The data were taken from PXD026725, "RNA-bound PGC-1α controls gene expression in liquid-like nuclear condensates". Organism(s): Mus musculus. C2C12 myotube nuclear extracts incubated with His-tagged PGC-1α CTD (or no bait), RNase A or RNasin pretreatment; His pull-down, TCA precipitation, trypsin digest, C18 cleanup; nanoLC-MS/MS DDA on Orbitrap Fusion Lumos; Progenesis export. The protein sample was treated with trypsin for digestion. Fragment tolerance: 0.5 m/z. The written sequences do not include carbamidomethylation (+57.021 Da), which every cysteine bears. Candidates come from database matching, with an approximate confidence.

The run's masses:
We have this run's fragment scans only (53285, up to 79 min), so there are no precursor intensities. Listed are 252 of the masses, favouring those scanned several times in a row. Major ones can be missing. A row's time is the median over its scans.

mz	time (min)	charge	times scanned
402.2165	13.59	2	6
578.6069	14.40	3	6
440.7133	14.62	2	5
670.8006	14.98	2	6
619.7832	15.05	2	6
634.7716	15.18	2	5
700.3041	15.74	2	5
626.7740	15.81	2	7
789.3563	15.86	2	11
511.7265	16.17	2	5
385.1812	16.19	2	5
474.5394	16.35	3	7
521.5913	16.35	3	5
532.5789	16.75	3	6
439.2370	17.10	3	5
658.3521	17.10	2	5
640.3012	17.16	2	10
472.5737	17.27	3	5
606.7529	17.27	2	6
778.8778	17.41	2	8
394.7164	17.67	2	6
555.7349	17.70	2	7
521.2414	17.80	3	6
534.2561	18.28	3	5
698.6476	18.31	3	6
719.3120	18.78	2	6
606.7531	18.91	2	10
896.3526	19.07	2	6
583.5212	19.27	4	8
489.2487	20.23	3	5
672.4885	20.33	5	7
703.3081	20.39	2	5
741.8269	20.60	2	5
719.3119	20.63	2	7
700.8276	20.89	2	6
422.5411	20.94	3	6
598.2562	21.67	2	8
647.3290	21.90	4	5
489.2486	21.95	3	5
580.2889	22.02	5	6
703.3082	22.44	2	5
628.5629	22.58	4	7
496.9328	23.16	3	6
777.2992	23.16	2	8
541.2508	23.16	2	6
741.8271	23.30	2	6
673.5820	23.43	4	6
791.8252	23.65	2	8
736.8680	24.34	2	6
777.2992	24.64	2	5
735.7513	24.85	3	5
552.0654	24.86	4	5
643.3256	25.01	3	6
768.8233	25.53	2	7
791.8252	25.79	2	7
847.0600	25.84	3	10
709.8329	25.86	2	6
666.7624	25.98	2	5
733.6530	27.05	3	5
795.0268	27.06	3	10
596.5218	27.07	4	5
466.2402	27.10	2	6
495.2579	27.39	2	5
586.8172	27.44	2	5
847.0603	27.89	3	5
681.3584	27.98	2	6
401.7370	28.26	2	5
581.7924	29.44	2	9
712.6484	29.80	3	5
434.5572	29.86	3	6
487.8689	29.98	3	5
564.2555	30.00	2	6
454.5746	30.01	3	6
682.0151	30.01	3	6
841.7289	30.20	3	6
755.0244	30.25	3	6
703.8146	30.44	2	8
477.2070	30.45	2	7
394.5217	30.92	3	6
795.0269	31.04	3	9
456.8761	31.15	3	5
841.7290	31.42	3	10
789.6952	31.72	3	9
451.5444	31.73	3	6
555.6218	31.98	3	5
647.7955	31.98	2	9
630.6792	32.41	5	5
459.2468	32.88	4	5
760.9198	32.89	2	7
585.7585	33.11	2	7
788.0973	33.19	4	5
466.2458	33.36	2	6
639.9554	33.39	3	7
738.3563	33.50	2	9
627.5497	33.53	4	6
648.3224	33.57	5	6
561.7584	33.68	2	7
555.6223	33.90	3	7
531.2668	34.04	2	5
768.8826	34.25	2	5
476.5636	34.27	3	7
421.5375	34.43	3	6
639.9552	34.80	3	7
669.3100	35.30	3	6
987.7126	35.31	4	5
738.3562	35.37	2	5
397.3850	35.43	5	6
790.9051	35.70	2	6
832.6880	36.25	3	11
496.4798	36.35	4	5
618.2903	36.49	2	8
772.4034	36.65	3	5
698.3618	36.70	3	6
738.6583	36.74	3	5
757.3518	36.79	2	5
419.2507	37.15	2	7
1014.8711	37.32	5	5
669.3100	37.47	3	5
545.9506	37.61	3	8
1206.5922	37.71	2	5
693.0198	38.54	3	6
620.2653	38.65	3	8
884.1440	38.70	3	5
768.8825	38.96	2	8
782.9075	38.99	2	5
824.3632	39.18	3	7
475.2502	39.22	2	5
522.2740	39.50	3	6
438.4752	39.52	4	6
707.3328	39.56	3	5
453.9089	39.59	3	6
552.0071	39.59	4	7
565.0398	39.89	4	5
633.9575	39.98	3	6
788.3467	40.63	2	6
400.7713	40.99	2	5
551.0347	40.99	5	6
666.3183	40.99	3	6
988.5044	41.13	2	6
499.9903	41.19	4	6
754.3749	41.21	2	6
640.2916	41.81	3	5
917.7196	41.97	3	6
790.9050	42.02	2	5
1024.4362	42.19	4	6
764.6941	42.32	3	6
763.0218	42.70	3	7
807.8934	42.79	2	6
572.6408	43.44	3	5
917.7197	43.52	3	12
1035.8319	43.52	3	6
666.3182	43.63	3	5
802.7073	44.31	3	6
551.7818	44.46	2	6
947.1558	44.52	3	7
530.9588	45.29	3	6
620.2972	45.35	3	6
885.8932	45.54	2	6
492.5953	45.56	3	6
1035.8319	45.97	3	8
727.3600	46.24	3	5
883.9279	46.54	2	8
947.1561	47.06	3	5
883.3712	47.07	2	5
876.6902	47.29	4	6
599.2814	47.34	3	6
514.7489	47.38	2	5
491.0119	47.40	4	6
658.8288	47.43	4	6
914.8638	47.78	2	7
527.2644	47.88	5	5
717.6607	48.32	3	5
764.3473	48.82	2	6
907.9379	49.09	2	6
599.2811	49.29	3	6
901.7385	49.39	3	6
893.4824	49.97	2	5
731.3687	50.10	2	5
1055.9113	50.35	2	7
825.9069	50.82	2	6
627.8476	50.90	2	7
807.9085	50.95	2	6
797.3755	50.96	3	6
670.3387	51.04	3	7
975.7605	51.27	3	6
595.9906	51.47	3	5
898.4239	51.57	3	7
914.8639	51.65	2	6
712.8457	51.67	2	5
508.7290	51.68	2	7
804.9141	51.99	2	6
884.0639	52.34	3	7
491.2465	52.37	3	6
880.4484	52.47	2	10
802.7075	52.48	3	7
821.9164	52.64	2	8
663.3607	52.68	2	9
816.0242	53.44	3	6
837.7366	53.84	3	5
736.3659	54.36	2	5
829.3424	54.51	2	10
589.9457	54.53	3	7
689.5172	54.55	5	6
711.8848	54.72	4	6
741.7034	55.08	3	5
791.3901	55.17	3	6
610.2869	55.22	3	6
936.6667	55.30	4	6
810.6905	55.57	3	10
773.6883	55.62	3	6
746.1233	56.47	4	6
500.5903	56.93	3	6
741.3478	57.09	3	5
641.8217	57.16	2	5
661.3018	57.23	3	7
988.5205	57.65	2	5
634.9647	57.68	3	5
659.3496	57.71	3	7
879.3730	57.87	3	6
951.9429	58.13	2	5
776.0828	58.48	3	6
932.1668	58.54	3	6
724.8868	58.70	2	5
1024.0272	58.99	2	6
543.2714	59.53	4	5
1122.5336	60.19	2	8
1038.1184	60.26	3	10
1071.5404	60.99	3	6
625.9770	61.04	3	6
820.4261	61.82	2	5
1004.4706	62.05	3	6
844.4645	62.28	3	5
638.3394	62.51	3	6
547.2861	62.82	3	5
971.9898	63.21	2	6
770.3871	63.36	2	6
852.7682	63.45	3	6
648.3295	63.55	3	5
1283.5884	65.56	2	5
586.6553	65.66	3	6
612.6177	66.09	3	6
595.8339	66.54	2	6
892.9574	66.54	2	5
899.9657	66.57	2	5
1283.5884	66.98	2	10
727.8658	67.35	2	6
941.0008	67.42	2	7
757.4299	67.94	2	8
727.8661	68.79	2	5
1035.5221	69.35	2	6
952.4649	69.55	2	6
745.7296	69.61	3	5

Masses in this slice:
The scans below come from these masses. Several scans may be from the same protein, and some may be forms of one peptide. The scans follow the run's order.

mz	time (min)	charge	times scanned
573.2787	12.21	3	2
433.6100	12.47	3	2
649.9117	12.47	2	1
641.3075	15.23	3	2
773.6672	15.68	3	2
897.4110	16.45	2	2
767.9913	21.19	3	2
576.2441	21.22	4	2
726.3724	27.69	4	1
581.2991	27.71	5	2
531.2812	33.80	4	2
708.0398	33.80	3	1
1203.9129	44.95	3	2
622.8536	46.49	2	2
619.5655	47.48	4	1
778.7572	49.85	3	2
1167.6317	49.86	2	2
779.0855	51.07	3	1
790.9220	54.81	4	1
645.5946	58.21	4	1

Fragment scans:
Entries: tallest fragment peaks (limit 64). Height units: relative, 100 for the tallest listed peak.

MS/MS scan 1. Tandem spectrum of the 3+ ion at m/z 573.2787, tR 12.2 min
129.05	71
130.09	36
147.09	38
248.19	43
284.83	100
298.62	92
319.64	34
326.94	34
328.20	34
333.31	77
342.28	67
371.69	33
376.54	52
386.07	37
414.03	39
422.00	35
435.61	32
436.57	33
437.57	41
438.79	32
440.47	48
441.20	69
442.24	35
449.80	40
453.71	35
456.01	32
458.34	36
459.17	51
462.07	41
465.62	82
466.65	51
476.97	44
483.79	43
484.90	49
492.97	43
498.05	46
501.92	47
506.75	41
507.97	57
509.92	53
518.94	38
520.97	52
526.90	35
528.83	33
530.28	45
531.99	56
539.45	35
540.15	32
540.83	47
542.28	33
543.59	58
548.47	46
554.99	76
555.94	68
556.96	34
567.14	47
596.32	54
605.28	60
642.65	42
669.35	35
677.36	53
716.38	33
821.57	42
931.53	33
Peak annotations:
ion	m/z
y1 +K	147.09
y2 +T	248.19
y7	605.28
b5	459.17
b6 +H	596.32
b14(2+)	642.65
b9(2+) or y14(3+)	449.80
Sequences that fit:
1. GRASSHSSQSQGGGSVTK (0.99)

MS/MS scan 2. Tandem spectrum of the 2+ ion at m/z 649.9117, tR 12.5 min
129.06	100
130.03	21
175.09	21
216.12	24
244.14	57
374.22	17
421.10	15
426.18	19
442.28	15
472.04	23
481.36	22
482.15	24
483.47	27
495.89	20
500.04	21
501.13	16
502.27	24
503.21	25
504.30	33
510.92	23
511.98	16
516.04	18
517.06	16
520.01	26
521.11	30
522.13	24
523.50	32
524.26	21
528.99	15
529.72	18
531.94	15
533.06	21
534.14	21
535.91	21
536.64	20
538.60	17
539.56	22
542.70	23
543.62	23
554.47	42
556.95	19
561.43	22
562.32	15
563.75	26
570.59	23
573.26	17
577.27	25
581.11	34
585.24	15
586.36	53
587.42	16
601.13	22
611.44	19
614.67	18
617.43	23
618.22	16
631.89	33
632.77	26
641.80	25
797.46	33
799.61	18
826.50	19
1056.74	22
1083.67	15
Peak annotations:
ion	m/z
y2 +PK	244.14
y7	797.46
y10 +ASK	1083.67
b2 +SK	216.12
b4 +AS	374.22
b5 +K	502.27
b8 +PKV	826.50
y1-18	129.06
Sequences that fit:
1. SKASKPKVTKPK (0.98)

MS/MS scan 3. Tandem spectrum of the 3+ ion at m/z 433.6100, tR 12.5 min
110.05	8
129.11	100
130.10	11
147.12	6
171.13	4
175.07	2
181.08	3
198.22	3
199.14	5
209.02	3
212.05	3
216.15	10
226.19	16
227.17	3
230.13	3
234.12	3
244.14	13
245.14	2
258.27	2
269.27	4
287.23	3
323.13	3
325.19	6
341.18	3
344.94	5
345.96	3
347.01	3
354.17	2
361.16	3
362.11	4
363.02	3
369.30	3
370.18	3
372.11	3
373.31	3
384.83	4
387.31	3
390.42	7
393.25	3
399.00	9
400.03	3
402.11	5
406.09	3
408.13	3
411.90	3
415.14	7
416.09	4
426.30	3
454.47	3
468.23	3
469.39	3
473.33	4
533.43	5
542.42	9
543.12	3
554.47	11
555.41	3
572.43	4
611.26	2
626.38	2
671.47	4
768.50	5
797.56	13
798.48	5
Same neutral mass as scan 2, in a different charge state and at about the same time. Recurring here: scan 2's b2, y2 and y7.
Peak annotations:
ion	m/z
y1 +K	147.12
y2 +P	244.14
y4 +TK	473.33
y5 +V	572.43
y7 +PK	797.56
y10(2+) +ASK	542.42
b2 +SK	216.15
b3 +A	287.23
y1-18	129.11
y2-18	226.19
y5-18	554.47
b2-17	199.14
y7 isotope	798.48
Sequences that fit:
1. SKASKPKVTKPK (0.99)

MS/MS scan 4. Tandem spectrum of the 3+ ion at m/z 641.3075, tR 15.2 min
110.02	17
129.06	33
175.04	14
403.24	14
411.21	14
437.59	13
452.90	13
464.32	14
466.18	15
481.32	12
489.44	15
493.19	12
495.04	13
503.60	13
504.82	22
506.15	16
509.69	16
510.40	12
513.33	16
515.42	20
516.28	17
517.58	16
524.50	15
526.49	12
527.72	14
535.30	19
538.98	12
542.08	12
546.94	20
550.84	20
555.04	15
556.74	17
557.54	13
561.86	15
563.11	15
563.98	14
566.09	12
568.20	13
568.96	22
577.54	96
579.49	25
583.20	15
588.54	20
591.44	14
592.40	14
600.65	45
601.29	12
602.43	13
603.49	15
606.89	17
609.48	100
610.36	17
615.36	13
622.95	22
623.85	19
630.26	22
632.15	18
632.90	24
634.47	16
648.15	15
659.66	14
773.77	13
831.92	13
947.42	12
Peak annotations:
ion	m/z
y3 +KQK	403.24
y5 +AQ	602.43
y12(2+)	603.49
b5	515.42
b6 +D	630.26
b9 +SDD	947.42
y1-18	129.06
y4-18	513.33
Sequences that fit:
1. KSAEVDSDDTGGSAAQKQK (0.90)

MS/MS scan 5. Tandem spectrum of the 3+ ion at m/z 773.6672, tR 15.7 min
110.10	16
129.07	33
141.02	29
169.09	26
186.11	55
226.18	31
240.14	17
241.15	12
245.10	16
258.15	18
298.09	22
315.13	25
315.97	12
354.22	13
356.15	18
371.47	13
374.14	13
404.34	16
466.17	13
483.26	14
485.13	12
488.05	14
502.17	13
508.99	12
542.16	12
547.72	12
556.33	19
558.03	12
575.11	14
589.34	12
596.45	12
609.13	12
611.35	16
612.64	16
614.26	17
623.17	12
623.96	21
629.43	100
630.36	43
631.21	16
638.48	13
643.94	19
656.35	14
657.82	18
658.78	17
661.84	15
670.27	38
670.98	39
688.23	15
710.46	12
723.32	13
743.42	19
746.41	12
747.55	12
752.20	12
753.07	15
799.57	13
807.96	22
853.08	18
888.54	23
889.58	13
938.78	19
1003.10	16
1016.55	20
Peak annotations:
ion	m/z
y3 +KEK	404.34
y5 +PK	629.43
y8 +SGD	888.54
y10 +GA	1016.55
y10(2+)	508.99
y18(2+)	938.78
y19(2+) +E	1003.10
b2 +AN	186.11
b3 +E	315.13
b6 +EDE	688.23
y1-18	129.07
y2-18	258.15
b2-17	169.09
b3-17	298.09
b5-17	542.16
b6-18	670.27
y5 isotope	630.36
y8 isotope	889.58
Sequences that fit:
1. ANEEDEQEEGGDGASGDPKKEK (0.90)

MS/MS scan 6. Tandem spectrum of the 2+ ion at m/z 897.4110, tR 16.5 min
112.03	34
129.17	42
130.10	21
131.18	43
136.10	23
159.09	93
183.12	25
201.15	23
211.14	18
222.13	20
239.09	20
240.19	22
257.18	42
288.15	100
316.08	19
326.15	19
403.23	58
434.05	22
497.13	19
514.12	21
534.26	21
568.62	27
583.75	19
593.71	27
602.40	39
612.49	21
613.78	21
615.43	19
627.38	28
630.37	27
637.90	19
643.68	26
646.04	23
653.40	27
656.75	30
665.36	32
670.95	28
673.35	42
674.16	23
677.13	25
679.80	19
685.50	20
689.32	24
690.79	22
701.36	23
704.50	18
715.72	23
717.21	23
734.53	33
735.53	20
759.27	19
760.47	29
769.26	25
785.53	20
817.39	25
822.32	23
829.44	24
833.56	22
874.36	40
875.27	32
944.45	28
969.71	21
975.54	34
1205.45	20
Peak annotations:
ion	m/z
y3 +KQK	403.23
y5 +AQ	602.40
y6 +A	673.35
y7 +S	760.47
y8 +G	817.39
y9 +G	874.36
y10 +T	975.54
y12 +DD	1205.45
y14(2+) +DS	704.50
b2 +SA	159.09
b3 +E	288.15
y1-18	129.17
y2-18	257.18
a2	131.18
y6 isotope	674.16
Sequences that fit:
1. SAEVDSDDTGGSAAQKQK (0.99)

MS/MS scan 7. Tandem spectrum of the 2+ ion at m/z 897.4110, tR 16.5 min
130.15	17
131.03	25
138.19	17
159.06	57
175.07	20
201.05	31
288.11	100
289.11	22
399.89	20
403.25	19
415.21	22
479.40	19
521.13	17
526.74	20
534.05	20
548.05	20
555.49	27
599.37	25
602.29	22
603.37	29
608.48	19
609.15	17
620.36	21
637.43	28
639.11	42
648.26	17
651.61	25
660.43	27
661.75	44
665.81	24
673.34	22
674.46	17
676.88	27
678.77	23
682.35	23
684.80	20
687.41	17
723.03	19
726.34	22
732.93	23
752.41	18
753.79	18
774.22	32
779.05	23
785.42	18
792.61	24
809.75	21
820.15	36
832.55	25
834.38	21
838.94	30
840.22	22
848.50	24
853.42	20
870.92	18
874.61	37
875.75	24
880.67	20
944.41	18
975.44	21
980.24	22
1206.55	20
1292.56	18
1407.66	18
Same precursor as scan 6 and at about the same time. Shared peaks include that scan's b2, b3, y3, y5, y6, y9 and y10.
Peak annotations:
ion	m/z
y3 +KQK	403.25
y5 +AQ	602.29
y6 +A	673.34
y9 +GGS	874.61
y10 +T	975.44
y12(2+) +DD	603.37
y13 +S	1292.56
y14 +D	1407.66
y15(2+) +V	753.79
b2 +SA	159.06
b3 +E	288.11
y1-17	130.15
a2	131.03
y9 isotope	875.75
Sequences that fit:
1. SAEVDSDDTGGSAAQKQK (0.99)

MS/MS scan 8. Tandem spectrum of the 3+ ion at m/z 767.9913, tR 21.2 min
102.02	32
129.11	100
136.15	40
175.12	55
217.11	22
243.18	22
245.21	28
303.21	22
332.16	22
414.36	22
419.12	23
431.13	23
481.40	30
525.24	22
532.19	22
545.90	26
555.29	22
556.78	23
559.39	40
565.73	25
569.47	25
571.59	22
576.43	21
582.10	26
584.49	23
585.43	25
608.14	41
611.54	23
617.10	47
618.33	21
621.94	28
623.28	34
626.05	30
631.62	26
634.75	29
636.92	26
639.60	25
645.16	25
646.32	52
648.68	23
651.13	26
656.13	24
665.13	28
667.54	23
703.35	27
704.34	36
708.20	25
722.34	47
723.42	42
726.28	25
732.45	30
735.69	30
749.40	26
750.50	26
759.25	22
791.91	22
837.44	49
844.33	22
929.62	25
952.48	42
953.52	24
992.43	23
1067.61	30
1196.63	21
Peak annotations:
ion	m/z
y1 +R	175.12
y2 +K	303.21
y4 +QQ	559.39
y5 +Y	722.34
y6 +D	837.44
y7 +D	952.48
y8 +D	1067.61
y9 +E	1196.63
b6	646.32
b8-18	844.33
imm Y	136.15
y7 isotope	953.52
Sequences that fit:
1. KSLDSDESEDEDDDYQQKR (0.99)

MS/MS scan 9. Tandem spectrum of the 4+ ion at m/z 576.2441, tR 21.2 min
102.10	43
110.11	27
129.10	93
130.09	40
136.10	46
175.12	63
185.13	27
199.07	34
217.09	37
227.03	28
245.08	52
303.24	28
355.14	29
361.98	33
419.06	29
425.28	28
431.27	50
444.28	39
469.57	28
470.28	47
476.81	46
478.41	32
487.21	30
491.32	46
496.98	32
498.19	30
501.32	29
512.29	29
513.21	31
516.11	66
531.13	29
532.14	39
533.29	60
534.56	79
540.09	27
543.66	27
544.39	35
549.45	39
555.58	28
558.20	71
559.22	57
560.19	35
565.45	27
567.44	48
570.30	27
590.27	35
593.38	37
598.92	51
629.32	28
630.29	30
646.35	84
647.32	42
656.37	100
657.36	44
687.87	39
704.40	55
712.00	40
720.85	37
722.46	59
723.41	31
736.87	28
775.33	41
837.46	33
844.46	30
The same neutral mass as scan 8, at another charge and at about the same time. The peaks in common include scan 8's b6, y1, y2, y5 and y6.
Peak annotations:
ion	m/z
y1 +R	175.12
y2 +K	303.24
y3 +Q	431.27
y5 +YQ	722.46
y6 +D	837.46
y9(2+) +EDD	598.92
y10(2+) +D	656.37
y11(2+) +E	720.85
b4	444.28
b5 +S	531.13
b6 +D	646.35
b7 +E	775.33
y5-18	704.40
b6-17	629.32
b8-18	844.46
b9-18(2+)	487.21
imm Y	136.10
b6 isotope	647.32
y5 isotope	723.41
Sequences that fit:
1. KSLDSDESEDEDDDYQQKR (0.99)

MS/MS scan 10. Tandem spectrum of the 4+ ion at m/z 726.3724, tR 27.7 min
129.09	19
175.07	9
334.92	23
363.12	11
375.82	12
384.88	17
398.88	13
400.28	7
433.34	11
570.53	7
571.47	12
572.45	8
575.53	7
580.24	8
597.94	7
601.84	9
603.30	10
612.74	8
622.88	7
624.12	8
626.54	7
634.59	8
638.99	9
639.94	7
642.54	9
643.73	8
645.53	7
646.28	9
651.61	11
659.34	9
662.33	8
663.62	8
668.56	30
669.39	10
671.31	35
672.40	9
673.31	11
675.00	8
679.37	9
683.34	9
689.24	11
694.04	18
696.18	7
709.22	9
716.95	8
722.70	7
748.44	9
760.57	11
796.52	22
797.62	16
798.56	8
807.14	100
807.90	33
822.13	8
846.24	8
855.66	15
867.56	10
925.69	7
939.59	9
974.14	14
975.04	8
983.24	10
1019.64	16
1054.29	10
Peak annotations:
ion	m/z
y1 +R	175.07
y3 +PK	400.28
y5 +GN	571.47
y6 +P	668.56
y6(2+)	334.92
y8 +AG	796.52
y8(2+)	398.88
y9 +A	867.56
y14(2+)	646.28
y27(3+)	925.69
b5	671.31
b6(2+) +P	384.88
b7(2+) +P	433.34
b14(2+)	807.14
b15(2+) +P	855.66
b17(2+) +PA	939.59
b18(2+) +S	983.24
b20(2+) +AA	1054.29
b18-18(2+)	974.14
b9 or y21(2+)	1019.64
y6 isotope	669.39
b5 isotope	672.40
Sequences that fit:
1. QRQEEPPPGPQRPDPPASAAAGPGNPKR (0.99)

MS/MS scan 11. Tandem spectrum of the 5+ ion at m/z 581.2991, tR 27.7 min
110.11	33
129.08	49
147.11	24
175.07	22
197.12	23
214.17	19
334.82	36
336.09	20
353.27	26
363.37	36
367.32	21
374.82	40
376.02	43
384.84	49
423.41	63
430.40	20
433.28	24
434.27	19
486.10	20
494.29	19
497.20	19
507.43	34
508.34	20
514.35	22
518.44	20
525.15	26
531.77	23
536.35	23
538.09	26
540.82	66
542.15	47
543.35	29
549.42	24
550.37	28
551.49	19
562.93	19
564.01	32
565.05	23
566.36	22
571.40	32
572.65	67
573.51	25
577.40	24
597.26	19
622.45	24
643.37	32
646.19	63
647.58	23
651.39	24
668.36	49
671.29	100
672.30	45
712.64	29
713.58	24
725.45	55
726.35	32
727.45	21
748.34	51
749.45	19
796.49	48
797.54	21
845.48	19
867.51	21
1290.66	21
Same neutral mass as scan 10, in a different charge state and at about the same time. The peaks in common include scan 10's b7(2+), y1, y5, y6, y6(2+), y8, y9 and y14(2+).
Peak annotations:
ion	m/z
y1 +R	175.07
y4 +NPK	514.35
y5 +G	571.40
y6 +P	668.36
y6(2+)	334.82
y7 +G	725.45
y7(2+)	363.37
y8 +A	796.49
y9 +A	867.51
y14	1290.66
y14(2+)	646.19
y22(3+)	712.64
b4	542.15
b5 +E	671.29
b5(2+)	336.09
b6(2+) +P	384.84
b7(2+) +P	433.28
y4-17	497.20
y6-17	651.39
a5	643.37
b5 isotope	672.30
y7 isotope	726.35
y8 isotope	797.54
Sequences that fit:
1. QRQEEPPPGPQRPDPPASAAAGPGNPKR (0.99)

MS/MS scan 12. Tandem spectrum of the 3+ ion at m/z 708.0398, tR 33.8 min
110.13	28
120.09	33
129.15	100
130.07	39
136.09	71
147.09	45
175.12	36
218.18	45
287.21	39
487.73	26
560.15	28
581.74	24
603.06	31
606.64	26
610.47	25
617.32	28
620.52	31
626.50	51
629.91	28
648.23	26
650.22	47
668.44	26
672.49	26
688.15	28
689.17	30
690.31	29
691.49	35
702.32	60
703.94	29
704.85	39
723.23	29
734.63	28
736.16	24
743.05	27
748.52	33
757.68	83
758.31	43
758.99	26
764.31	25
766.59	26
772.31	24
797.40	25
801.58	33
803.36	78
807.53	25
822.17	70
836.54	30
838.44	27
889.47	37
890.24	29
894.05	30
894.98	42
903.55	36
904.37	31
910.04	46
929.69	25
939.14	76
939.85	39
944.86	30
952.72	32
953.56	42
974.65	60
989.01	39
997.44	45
Peak annotations:
ion	m/z
y1 +K	147.09
y2 +A	218.18
y6	723.23
y16(2+)	910.04
b8(2+)	487.73
b13(2+)	758.31
b14(2+) +K	822.17
b15(2+) +Y	903.55
y1-18	129.15
b5-18	610.47
parent-18(3+)	702.32
imm F	120.09
imm Y	136.09
Sequences that fit:
1. FRPLNESEVNRGDKYVAK (0.90)

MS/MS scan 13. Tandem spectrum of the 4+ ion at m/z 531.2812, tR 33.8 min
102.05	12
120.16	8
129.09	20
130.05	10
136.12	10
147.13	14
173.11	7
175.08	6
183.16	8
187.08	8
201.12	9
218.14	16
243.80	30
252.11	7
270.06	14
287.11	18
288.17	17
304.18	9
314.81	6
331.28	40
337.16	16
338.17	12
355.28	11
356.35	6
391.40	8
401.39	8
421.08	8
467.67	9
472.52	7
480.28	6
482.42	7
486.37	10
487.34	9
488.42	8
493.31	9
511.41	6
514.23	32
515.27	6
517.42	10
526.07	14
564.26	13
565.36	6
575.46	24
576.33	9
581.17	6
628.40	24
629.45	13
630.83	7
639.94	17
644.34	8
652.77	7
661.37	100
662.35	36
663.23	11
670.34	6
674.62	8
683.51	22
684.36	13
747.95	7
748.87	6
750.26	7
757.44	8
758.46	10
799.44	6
Peak annotations:
ion	m/z
y1 +K	147.13
y2 +A	218.14
y4 +YV	480.28
y9(2+)	526.07
y10(2+) +V	575.46
y11(2+) +E	639.94
y12(2+) +S	683.51
y13(2+) +E	747.95
b2 +FR	304.18
b3 +P	401.39
b4 +L	514.23
b5 +N	628.40
b5(2+)	314.81
b6 +E	757.44
y1-18	129.09
b2-17	287.11
b3(2+) or y2-17	201.12
imm Y	136.12
b4 isotope	515.27
Sequences that fit:
1. FRPLNESEVNRGDKYVAK (0.99)

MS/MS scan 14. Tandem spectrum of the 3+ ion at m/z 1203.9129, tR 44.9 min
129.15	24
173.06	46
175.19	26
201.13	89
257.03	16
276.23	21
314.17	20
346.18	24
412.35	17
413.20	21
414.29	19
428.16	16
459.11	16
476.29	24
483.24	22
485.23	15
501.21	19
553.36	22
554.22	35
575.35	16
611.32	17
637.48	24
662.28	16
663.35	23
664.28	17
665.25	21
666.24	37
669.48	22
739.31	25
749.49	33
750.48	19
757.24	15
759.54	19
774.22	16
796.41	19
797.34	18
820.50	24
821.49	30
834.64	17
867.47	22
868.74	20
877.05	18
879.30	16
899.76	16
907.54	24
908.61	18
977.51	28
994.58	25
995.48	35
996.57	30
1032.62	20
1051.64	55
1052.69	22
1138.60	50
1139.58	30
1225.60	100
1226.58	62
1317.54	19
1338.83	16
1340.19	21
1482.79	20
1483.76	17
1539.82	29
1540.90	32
Peak annotations:
ion	m/z
y1 +R	175.19
y2 +T	276.23
y4 +TV	476.29
y5 +V	575.35
y7 +SS	749.49
y8 +A	820.50
y9 +S	907.54
y10 +S	994.58
y11 +G	1051.64
y12 +S	1138.60
y13 +S	1225.60
y14 +I	1338.83
y16 +GS	1482.79
y17 +G	1539.82
y30(2+)	1317.54
b2 +TV	201.13
b3 +L	314.17
a2	173.06
y7 isotope	750.48
y11 isotope	1052.69
y12 isotope	1139.58
y13 isotope	1226.58
y16 isotope	1483.76
Sequences that fit:
1. TVLCGTCGQPADKAAGGAGAQVGGSISSGSSASSVTVTR (0.90)

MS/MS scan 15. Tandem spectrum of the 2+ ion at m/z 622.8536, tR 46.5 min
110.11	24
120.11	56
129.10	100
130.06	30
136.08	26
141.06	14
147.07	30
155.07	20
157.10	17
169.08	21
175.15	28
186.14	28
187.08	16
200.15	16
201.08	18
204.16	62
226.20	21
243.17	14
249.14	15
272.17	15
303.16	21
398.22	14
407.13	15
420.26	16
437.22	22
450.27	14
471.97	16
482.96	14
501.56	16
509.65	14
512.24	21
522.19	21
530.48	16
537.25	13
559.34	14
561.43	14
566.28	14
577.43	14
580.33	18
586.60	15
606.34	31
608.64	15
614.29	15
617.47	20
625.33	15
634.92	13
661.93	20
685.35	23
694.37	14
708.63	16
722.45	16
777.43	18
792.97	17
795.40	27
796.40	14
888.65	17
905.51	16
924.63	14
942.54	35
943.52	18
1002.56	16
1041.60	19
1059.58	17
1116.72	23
Peak annotations:
ion	m/z
y1 +K	147.07
y2 +G	204.16
y3 +V	303.16
y4 +F	450.27
y5 +S	537.25
y9	905.51
y10 +P	1002.56
y11 +G	1059.58
y11(2+)	530.48
y12 +G	1116.72
b2 +KG	186.14
b3 +G	243.17
b9	795.40
b10 +F	942.54
b11 +V	1041.60
y1-18	129.10
b2-17	169.08
b3-17	226.20
b7-18	577.43
b9-18	777.43
imm F	120.11
b9 isotope	796.40
b10 isotope	943.52
Sequences that fit:
1. KGGPGPTLSFVGK (0.99)

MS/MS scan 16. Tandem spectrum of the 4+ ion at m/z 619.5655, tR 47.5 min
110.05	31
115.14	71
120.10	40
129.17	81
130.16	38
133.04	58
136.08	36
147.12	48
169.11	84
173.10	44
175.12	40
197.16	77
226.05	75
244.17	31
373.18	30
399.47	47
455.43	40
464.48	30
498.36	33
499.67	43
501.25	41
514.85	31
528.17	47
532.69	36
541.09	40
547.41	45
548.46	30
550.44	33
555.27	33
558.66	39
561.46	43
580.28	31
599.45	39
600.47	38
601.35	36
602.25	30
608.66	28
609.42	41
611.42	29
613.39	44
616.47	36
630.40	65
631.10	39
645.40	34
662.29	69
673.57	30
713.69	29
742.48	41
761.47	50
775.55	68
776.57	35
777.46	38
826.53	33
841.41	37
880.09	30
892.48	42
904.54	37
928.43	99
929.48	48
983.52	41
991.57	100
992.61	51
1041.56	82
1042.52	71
Peak annotations:
ion	m/z
y1 +K	147.12
y5	547.41
y6 +D	662.29
y7 +L	775.55
y8 +E	904.54
y9 +S	991.57
y11(2+) +PQ	608.66
b2 +KD	244.17
b6	599.45
b7 +N	713.69
b8 +L	826.53
b9(2+) +T	464.48
b11(2+) +AT	550.44
b12(2+) +C	630.40
y1-18	129.17
y7 isotope	776.57
y9 isotope	992.61
Sequences that fit:
1. KDKGGINLTATCPQSELDAETVK (0.99)

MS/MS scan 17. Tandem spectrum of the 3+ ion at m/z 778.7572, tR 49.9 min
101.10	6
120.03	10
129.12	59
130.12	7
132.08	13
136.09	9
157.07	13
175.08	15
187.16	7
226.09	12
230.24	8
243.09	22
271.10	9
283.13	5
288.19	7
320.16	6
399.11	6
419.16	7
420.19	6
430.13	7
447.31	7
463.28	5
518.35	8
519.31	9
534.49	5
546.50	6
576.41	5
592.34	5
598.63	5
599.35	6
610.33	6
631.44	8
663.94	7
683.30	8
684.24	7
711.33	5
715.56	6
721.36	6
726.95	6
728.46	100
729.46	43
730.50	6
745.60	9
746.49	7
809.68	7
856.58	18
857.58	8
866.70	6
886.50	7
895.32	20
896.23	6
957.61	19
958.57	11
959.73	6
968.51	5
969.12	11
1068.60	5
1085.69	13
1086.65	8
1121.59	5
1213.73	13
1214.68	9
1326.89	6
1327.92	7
Peak annotations:
ion	m/z
y1 +R	175.08
y4 +TLE	518.35
y5 +L	631.44
y6 +P	728.46
y7 +K	856.58
y8 +T	957.61
y9 +Q	1085.69
y10 +Q	1213.73
y11 +I	1326.89
y11(2+)	663.94
y12(2+) +Y	745.60
y13(2+) +K	809.68
y14(2+) +N	866.70
y15(2+) +G	895.32
y16(2+) +F	968.51
b2 +GV	157.07
b3 +N	271.10
b10	1121.59
y9-17	1068.60
a2	129.12
a3	243.09
imm F	120.03
imm Y	136.09
y6 isotope	729.46
y8 isotope	958.57
y9 isotope	1086.65
y10 isotope	1214.68
Sequences that fit:
1. GVNQFGNKYIQQTKPLTLER (0.99)

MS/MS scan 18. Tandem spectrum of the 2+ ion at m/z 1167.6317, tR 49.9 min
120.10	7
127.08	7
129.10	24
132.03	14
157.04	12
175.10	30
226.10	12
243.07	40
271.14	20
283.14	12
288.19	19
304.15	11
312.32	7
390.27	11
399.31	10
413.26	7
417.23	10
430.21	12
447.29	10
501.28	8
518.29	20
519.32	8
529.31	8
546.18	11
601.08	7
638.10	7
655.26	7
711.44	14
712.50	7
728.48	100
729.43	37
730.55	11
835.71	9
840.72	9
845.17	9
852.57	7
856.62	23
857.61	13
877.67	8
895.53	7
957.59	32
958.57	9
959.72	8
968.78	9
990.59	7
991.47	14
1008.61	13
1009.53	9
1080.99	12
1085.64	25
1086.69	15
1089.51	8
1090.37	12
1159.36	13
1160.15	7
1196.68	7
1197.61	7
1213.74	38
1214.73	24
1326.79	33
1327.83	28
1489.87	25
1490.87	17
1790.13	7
Same neutral mass as scan 17, in a different charge state and at about the same time. The peaks in common include scan 17's y4, y6, y7, y8, y9, y10, y11 and y16(2+).
Peak annotations:
ion	m/z
y1 +R	175.10
y2 +E	304.15
y3 +L	417.23
y4 +T	518.29
y6 +PL	728.48
y7 +K	856.62
y8 +T	957.59
y9 +Q	1085.64
y10 +Q	1213.74
y11 +I	1326.79
y12 +Y	1489.87
y16(2+)	968.78
y18(2+) +NQ	1089.51
b2 +GV	157.04
b3 +N	271.14
b4 +Q	399.31
b5 +F	546.18
b9	1008.61
b15(2+)	852.57
y4-17	501.28
y6-17	711.44
y10-17	1196.68
b5-17	529.31
b9-18	990.59
b9-17	991.47
a2	129.10
a3	243.07
imm F	120.10
y4 isotope	519.32
y6-17 isotope	712.50
y6 isotope	729.43
y7 isotope	857.61
y8 isotope	958.57
b9 isotope	1009.53
y9 isotope	1086.69
y10 isotope	1214.73
y11 isotope	1327.83
y12 isotope	1490.87
Sequences that fit:
1. GVNQFGNKYIQQTKPLTLER (0.99)

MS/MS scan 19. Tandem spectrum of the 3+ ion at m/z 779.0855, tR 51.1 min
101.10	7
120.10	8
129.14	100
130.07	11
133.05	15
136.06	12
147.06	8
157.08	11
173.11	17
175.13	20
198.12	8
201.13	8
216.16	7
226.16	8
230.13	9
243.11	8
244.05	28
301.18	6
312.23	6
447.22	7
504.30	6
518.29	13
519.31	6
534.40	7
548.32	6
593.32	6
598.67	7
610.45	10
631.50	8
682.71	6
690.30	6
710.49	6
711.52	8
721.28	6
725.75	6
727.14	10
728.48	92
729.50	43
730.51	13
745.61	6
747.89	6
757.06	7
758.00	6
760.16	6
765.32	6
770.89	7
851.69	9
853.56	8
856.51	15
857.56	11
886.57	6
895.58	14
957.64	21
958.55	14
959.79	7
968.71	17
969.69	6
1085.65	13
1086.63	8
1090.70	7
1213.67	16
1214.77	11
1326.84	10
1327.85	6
Compared with scan 17, the neutral mass is about 0.98 Da heavier. Recurring here: scan 17's y6, y7, y8, y9, y10, y11, y12(2+) and y15(2+).
Peak annotations:
ion	m/z
y1 +R	175.13
y4 +TLE	518.29
y5 +L	631.50
y6 +P	728.48
y7 +K	856.51
y8 +T	957.64
y9 +Q	1085.65
y10 +Q	1213.67
y11 +I	1326.84
y12(2+) +Y	745.61
y15(2+) +GN(deam)K	895.58
y18(3+) +NQF	727.14
b2 +GV	157.08
y6-18	710.49
y15-18(2+)	886.57
a2	129.14
a3	243.11
imm F	120.10
imm Y	136.06
y4 isotope	519.31
y6 isotope	729.50
y7 isotope	857.56
y8 isotope	958.55
y9 isotope	1086.63
y10 isotope	1214.77
y11 isotope	1327.85
Sequences that fit:
1. GVNQFGN(deam)KYIQQTKPLTLER (0.80)

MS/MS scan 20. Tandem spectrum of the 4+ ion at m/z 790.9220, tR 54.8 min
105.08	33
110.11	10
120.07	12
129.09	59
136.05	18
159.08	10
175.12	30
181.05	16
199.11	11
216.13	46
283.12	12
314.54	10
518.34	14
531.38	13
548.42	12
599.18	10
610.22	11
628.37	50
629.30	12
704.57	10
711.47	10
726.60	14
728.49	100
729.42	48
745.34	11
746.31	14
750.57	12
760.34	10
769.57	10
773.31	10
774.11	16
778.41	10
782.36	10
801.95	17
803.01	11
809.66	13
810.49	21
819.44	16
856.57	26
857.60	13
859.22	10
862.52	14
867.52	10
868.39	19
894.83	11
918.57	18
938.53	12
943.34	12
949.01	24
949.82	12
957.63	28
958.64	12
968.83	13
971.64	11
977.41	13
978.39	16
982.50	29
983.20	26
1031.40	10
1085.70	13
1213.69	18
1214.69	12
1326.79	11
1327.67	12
Relative to scan 17, the neutral mass is about 826.41 Da heavier. Recurring here: that scan's y6, y7, y8, y9, y10, y11, y13(2+) and y16(2+).
Peak annotations:
ion	m/z
y1 +R	175.12
y4 +TLE	518.34
y6 +PL	728.49
y7 +K	856.57
y8 +T	957.63
y9 +Q	1085.70
y10 +Q	1213.69
y11 +I	1326.79
y13(2+) +KY	809.66
y16(2+) +FGN	968.83
b2 +SQ	216.13
y6-17	711.47
b2-17	199.11
imm F	120.07
imm Y	136.05
imm W	159.08
y6 isotope	729.42
y7 isotope	857.60
y8 isotope	958.64
y10 isotope	1214.69
y11 isotope	1327.67
Sequences that fit:
1. SQTGWPR(me)GVNQFGNKYIQQTKPLTLER (0.80)

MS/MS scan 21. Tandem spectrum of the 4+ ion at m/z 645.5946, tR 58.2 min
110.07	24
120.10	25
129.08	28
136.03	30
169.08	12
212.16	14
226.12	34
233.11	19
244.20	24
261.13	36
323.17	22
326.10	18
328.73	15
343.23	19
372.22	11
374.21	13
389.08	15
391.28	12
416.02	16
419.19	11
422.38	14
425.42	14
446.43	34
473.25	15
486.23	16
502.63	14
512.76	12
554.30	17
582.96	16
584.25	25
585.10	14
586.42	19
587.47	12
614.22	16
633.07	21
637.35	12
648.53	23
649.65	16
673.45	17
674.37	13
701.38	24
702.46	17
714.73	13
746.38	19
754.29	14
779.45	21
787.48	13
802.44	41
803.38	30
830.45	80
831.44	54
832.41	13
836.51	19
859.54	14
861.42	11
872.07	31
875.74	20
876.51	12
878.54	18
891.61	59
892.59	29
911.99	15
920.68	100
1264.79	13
Peak annotations:
ion	m/z
y2 +PK	244.20
y3 +K	372.22
y4 +T	473.25
y5 +I	586.42
y8 +PAH	891.61
y8(2+)	446.43
y11 +PYI	1264.79
y11(2+)	633.07
y12(2+) +Y	714.73
y15(2+) +PPQ	875.74
b2 +WR	343.23
b4 +PN	554.30
b5 +F	701.38
b6 +E	830.45
b6(2+)	416.02
b8(2+) +PP	512.76
y2-18	226.12
a6	802.44
y10(2+) or y15(3+)	584.25
b12-18(2+) or b19(3+)	779.45
imm H	110.07
imm F	120.10
imm Y	136.03
b6 isotope	831.44
y8 isotope	892.59
Sequences that fit:
1. WRPNFEPPQYPYIPAHITKPK (0.99)

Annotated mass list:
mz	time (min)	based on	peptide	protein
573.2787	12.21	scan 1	GRASSHSSQSQGGGSVTK	Lmna
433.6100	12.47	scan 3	SKASKPKVTKPK	H1-5
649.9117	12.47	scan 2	SKASKPKVTKPK	H1-5
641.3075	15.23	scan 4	KSAEVDSDDTGGSAAQKQK	Kif5b
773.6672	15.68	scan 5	ANEEDEQEEGGDGASGDPKKEK	Pdap1
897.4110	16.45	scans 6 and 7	SAEVDSDDTGGSAAQKQK	Kif5b
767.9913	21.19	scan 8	KSLDSDESEDEDDDYQQKR	Pdap1
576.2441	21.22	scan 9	KSLDSDESEDEDDDYQQKR	Pdap1
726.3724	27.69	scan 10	QRQEEPPPGPQRPDPPASAAAGPGNPKR	Trir
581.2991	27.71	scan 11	QRQEEPPPGPQRPDPPASAAAGPGNPKR	Trir
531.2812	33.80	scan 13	FRPLNESEVNRGDKYVAK	Kif5b
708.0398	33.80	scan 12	FRPLNESEVNRGDKYVAK	Kif5b
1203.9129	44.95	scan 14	TVLCGTCGQPADKAAGGAGAQVGGSISSGSSASSVTVTR	Lmna
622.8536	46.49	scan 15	KGGPGPTLSFVGK	Trir
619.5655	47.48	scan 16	KDKGGINLTATCPQSELDAETVK	Drg1
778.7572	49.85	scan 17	GVNQFGNKYIQQTKPLTLER	Nudt21
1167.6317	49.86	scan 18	GVNQFGNKYIQQTKPLTLER	Nudt21
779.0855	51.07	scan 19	GVNQFGN(deam)KYIQQTKPLTLER (uncertain)	Nudt21, if the peptide is right
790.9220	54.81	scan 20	SQTGWPR(me)GVNQFGNKYIQQTKPLTLER (uncertain)	Nudt21, if the peptide is right
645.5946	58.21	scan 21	WRPNFEPPQYPYIPAHITKPK	Nudt21

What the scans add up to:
- Scans 1 and 14: 2 peptides of Prelamin-A/C (Lmna, P48678). These scans cover residues 400-417 and 587-625 of its 665 residues.
- Scans 4, 6, 7, 12 and 13: 3 peptides of Kinesin-1 heavy chain (Kif5b, Q61768). These scans cover residues 15-32 and 813-831 of its 963 residues.
- Scans 5, 8 and 9: 2 peptides of 28 kDa heat- and acid-stable phosphoprotein (Pdap1, Q3UHX2). These scans cover residues 34-74 of its 181 residues.
- Scans 10, 11 and 15: 2 peptides of Telomerase RNA component interacting RNase (Trir, Q9D735). These scans cover residues 75-115 of its 173 residues.
- Scans 17, 18 and 21: 2 peptides of Cleavage and polyadenylation specificity factor subunit 5 (Nudt21, Q9CQF3). These scans cover residues 16-35 and 149-169 of its 227 residues. Scans 19 and 20 may belong here too.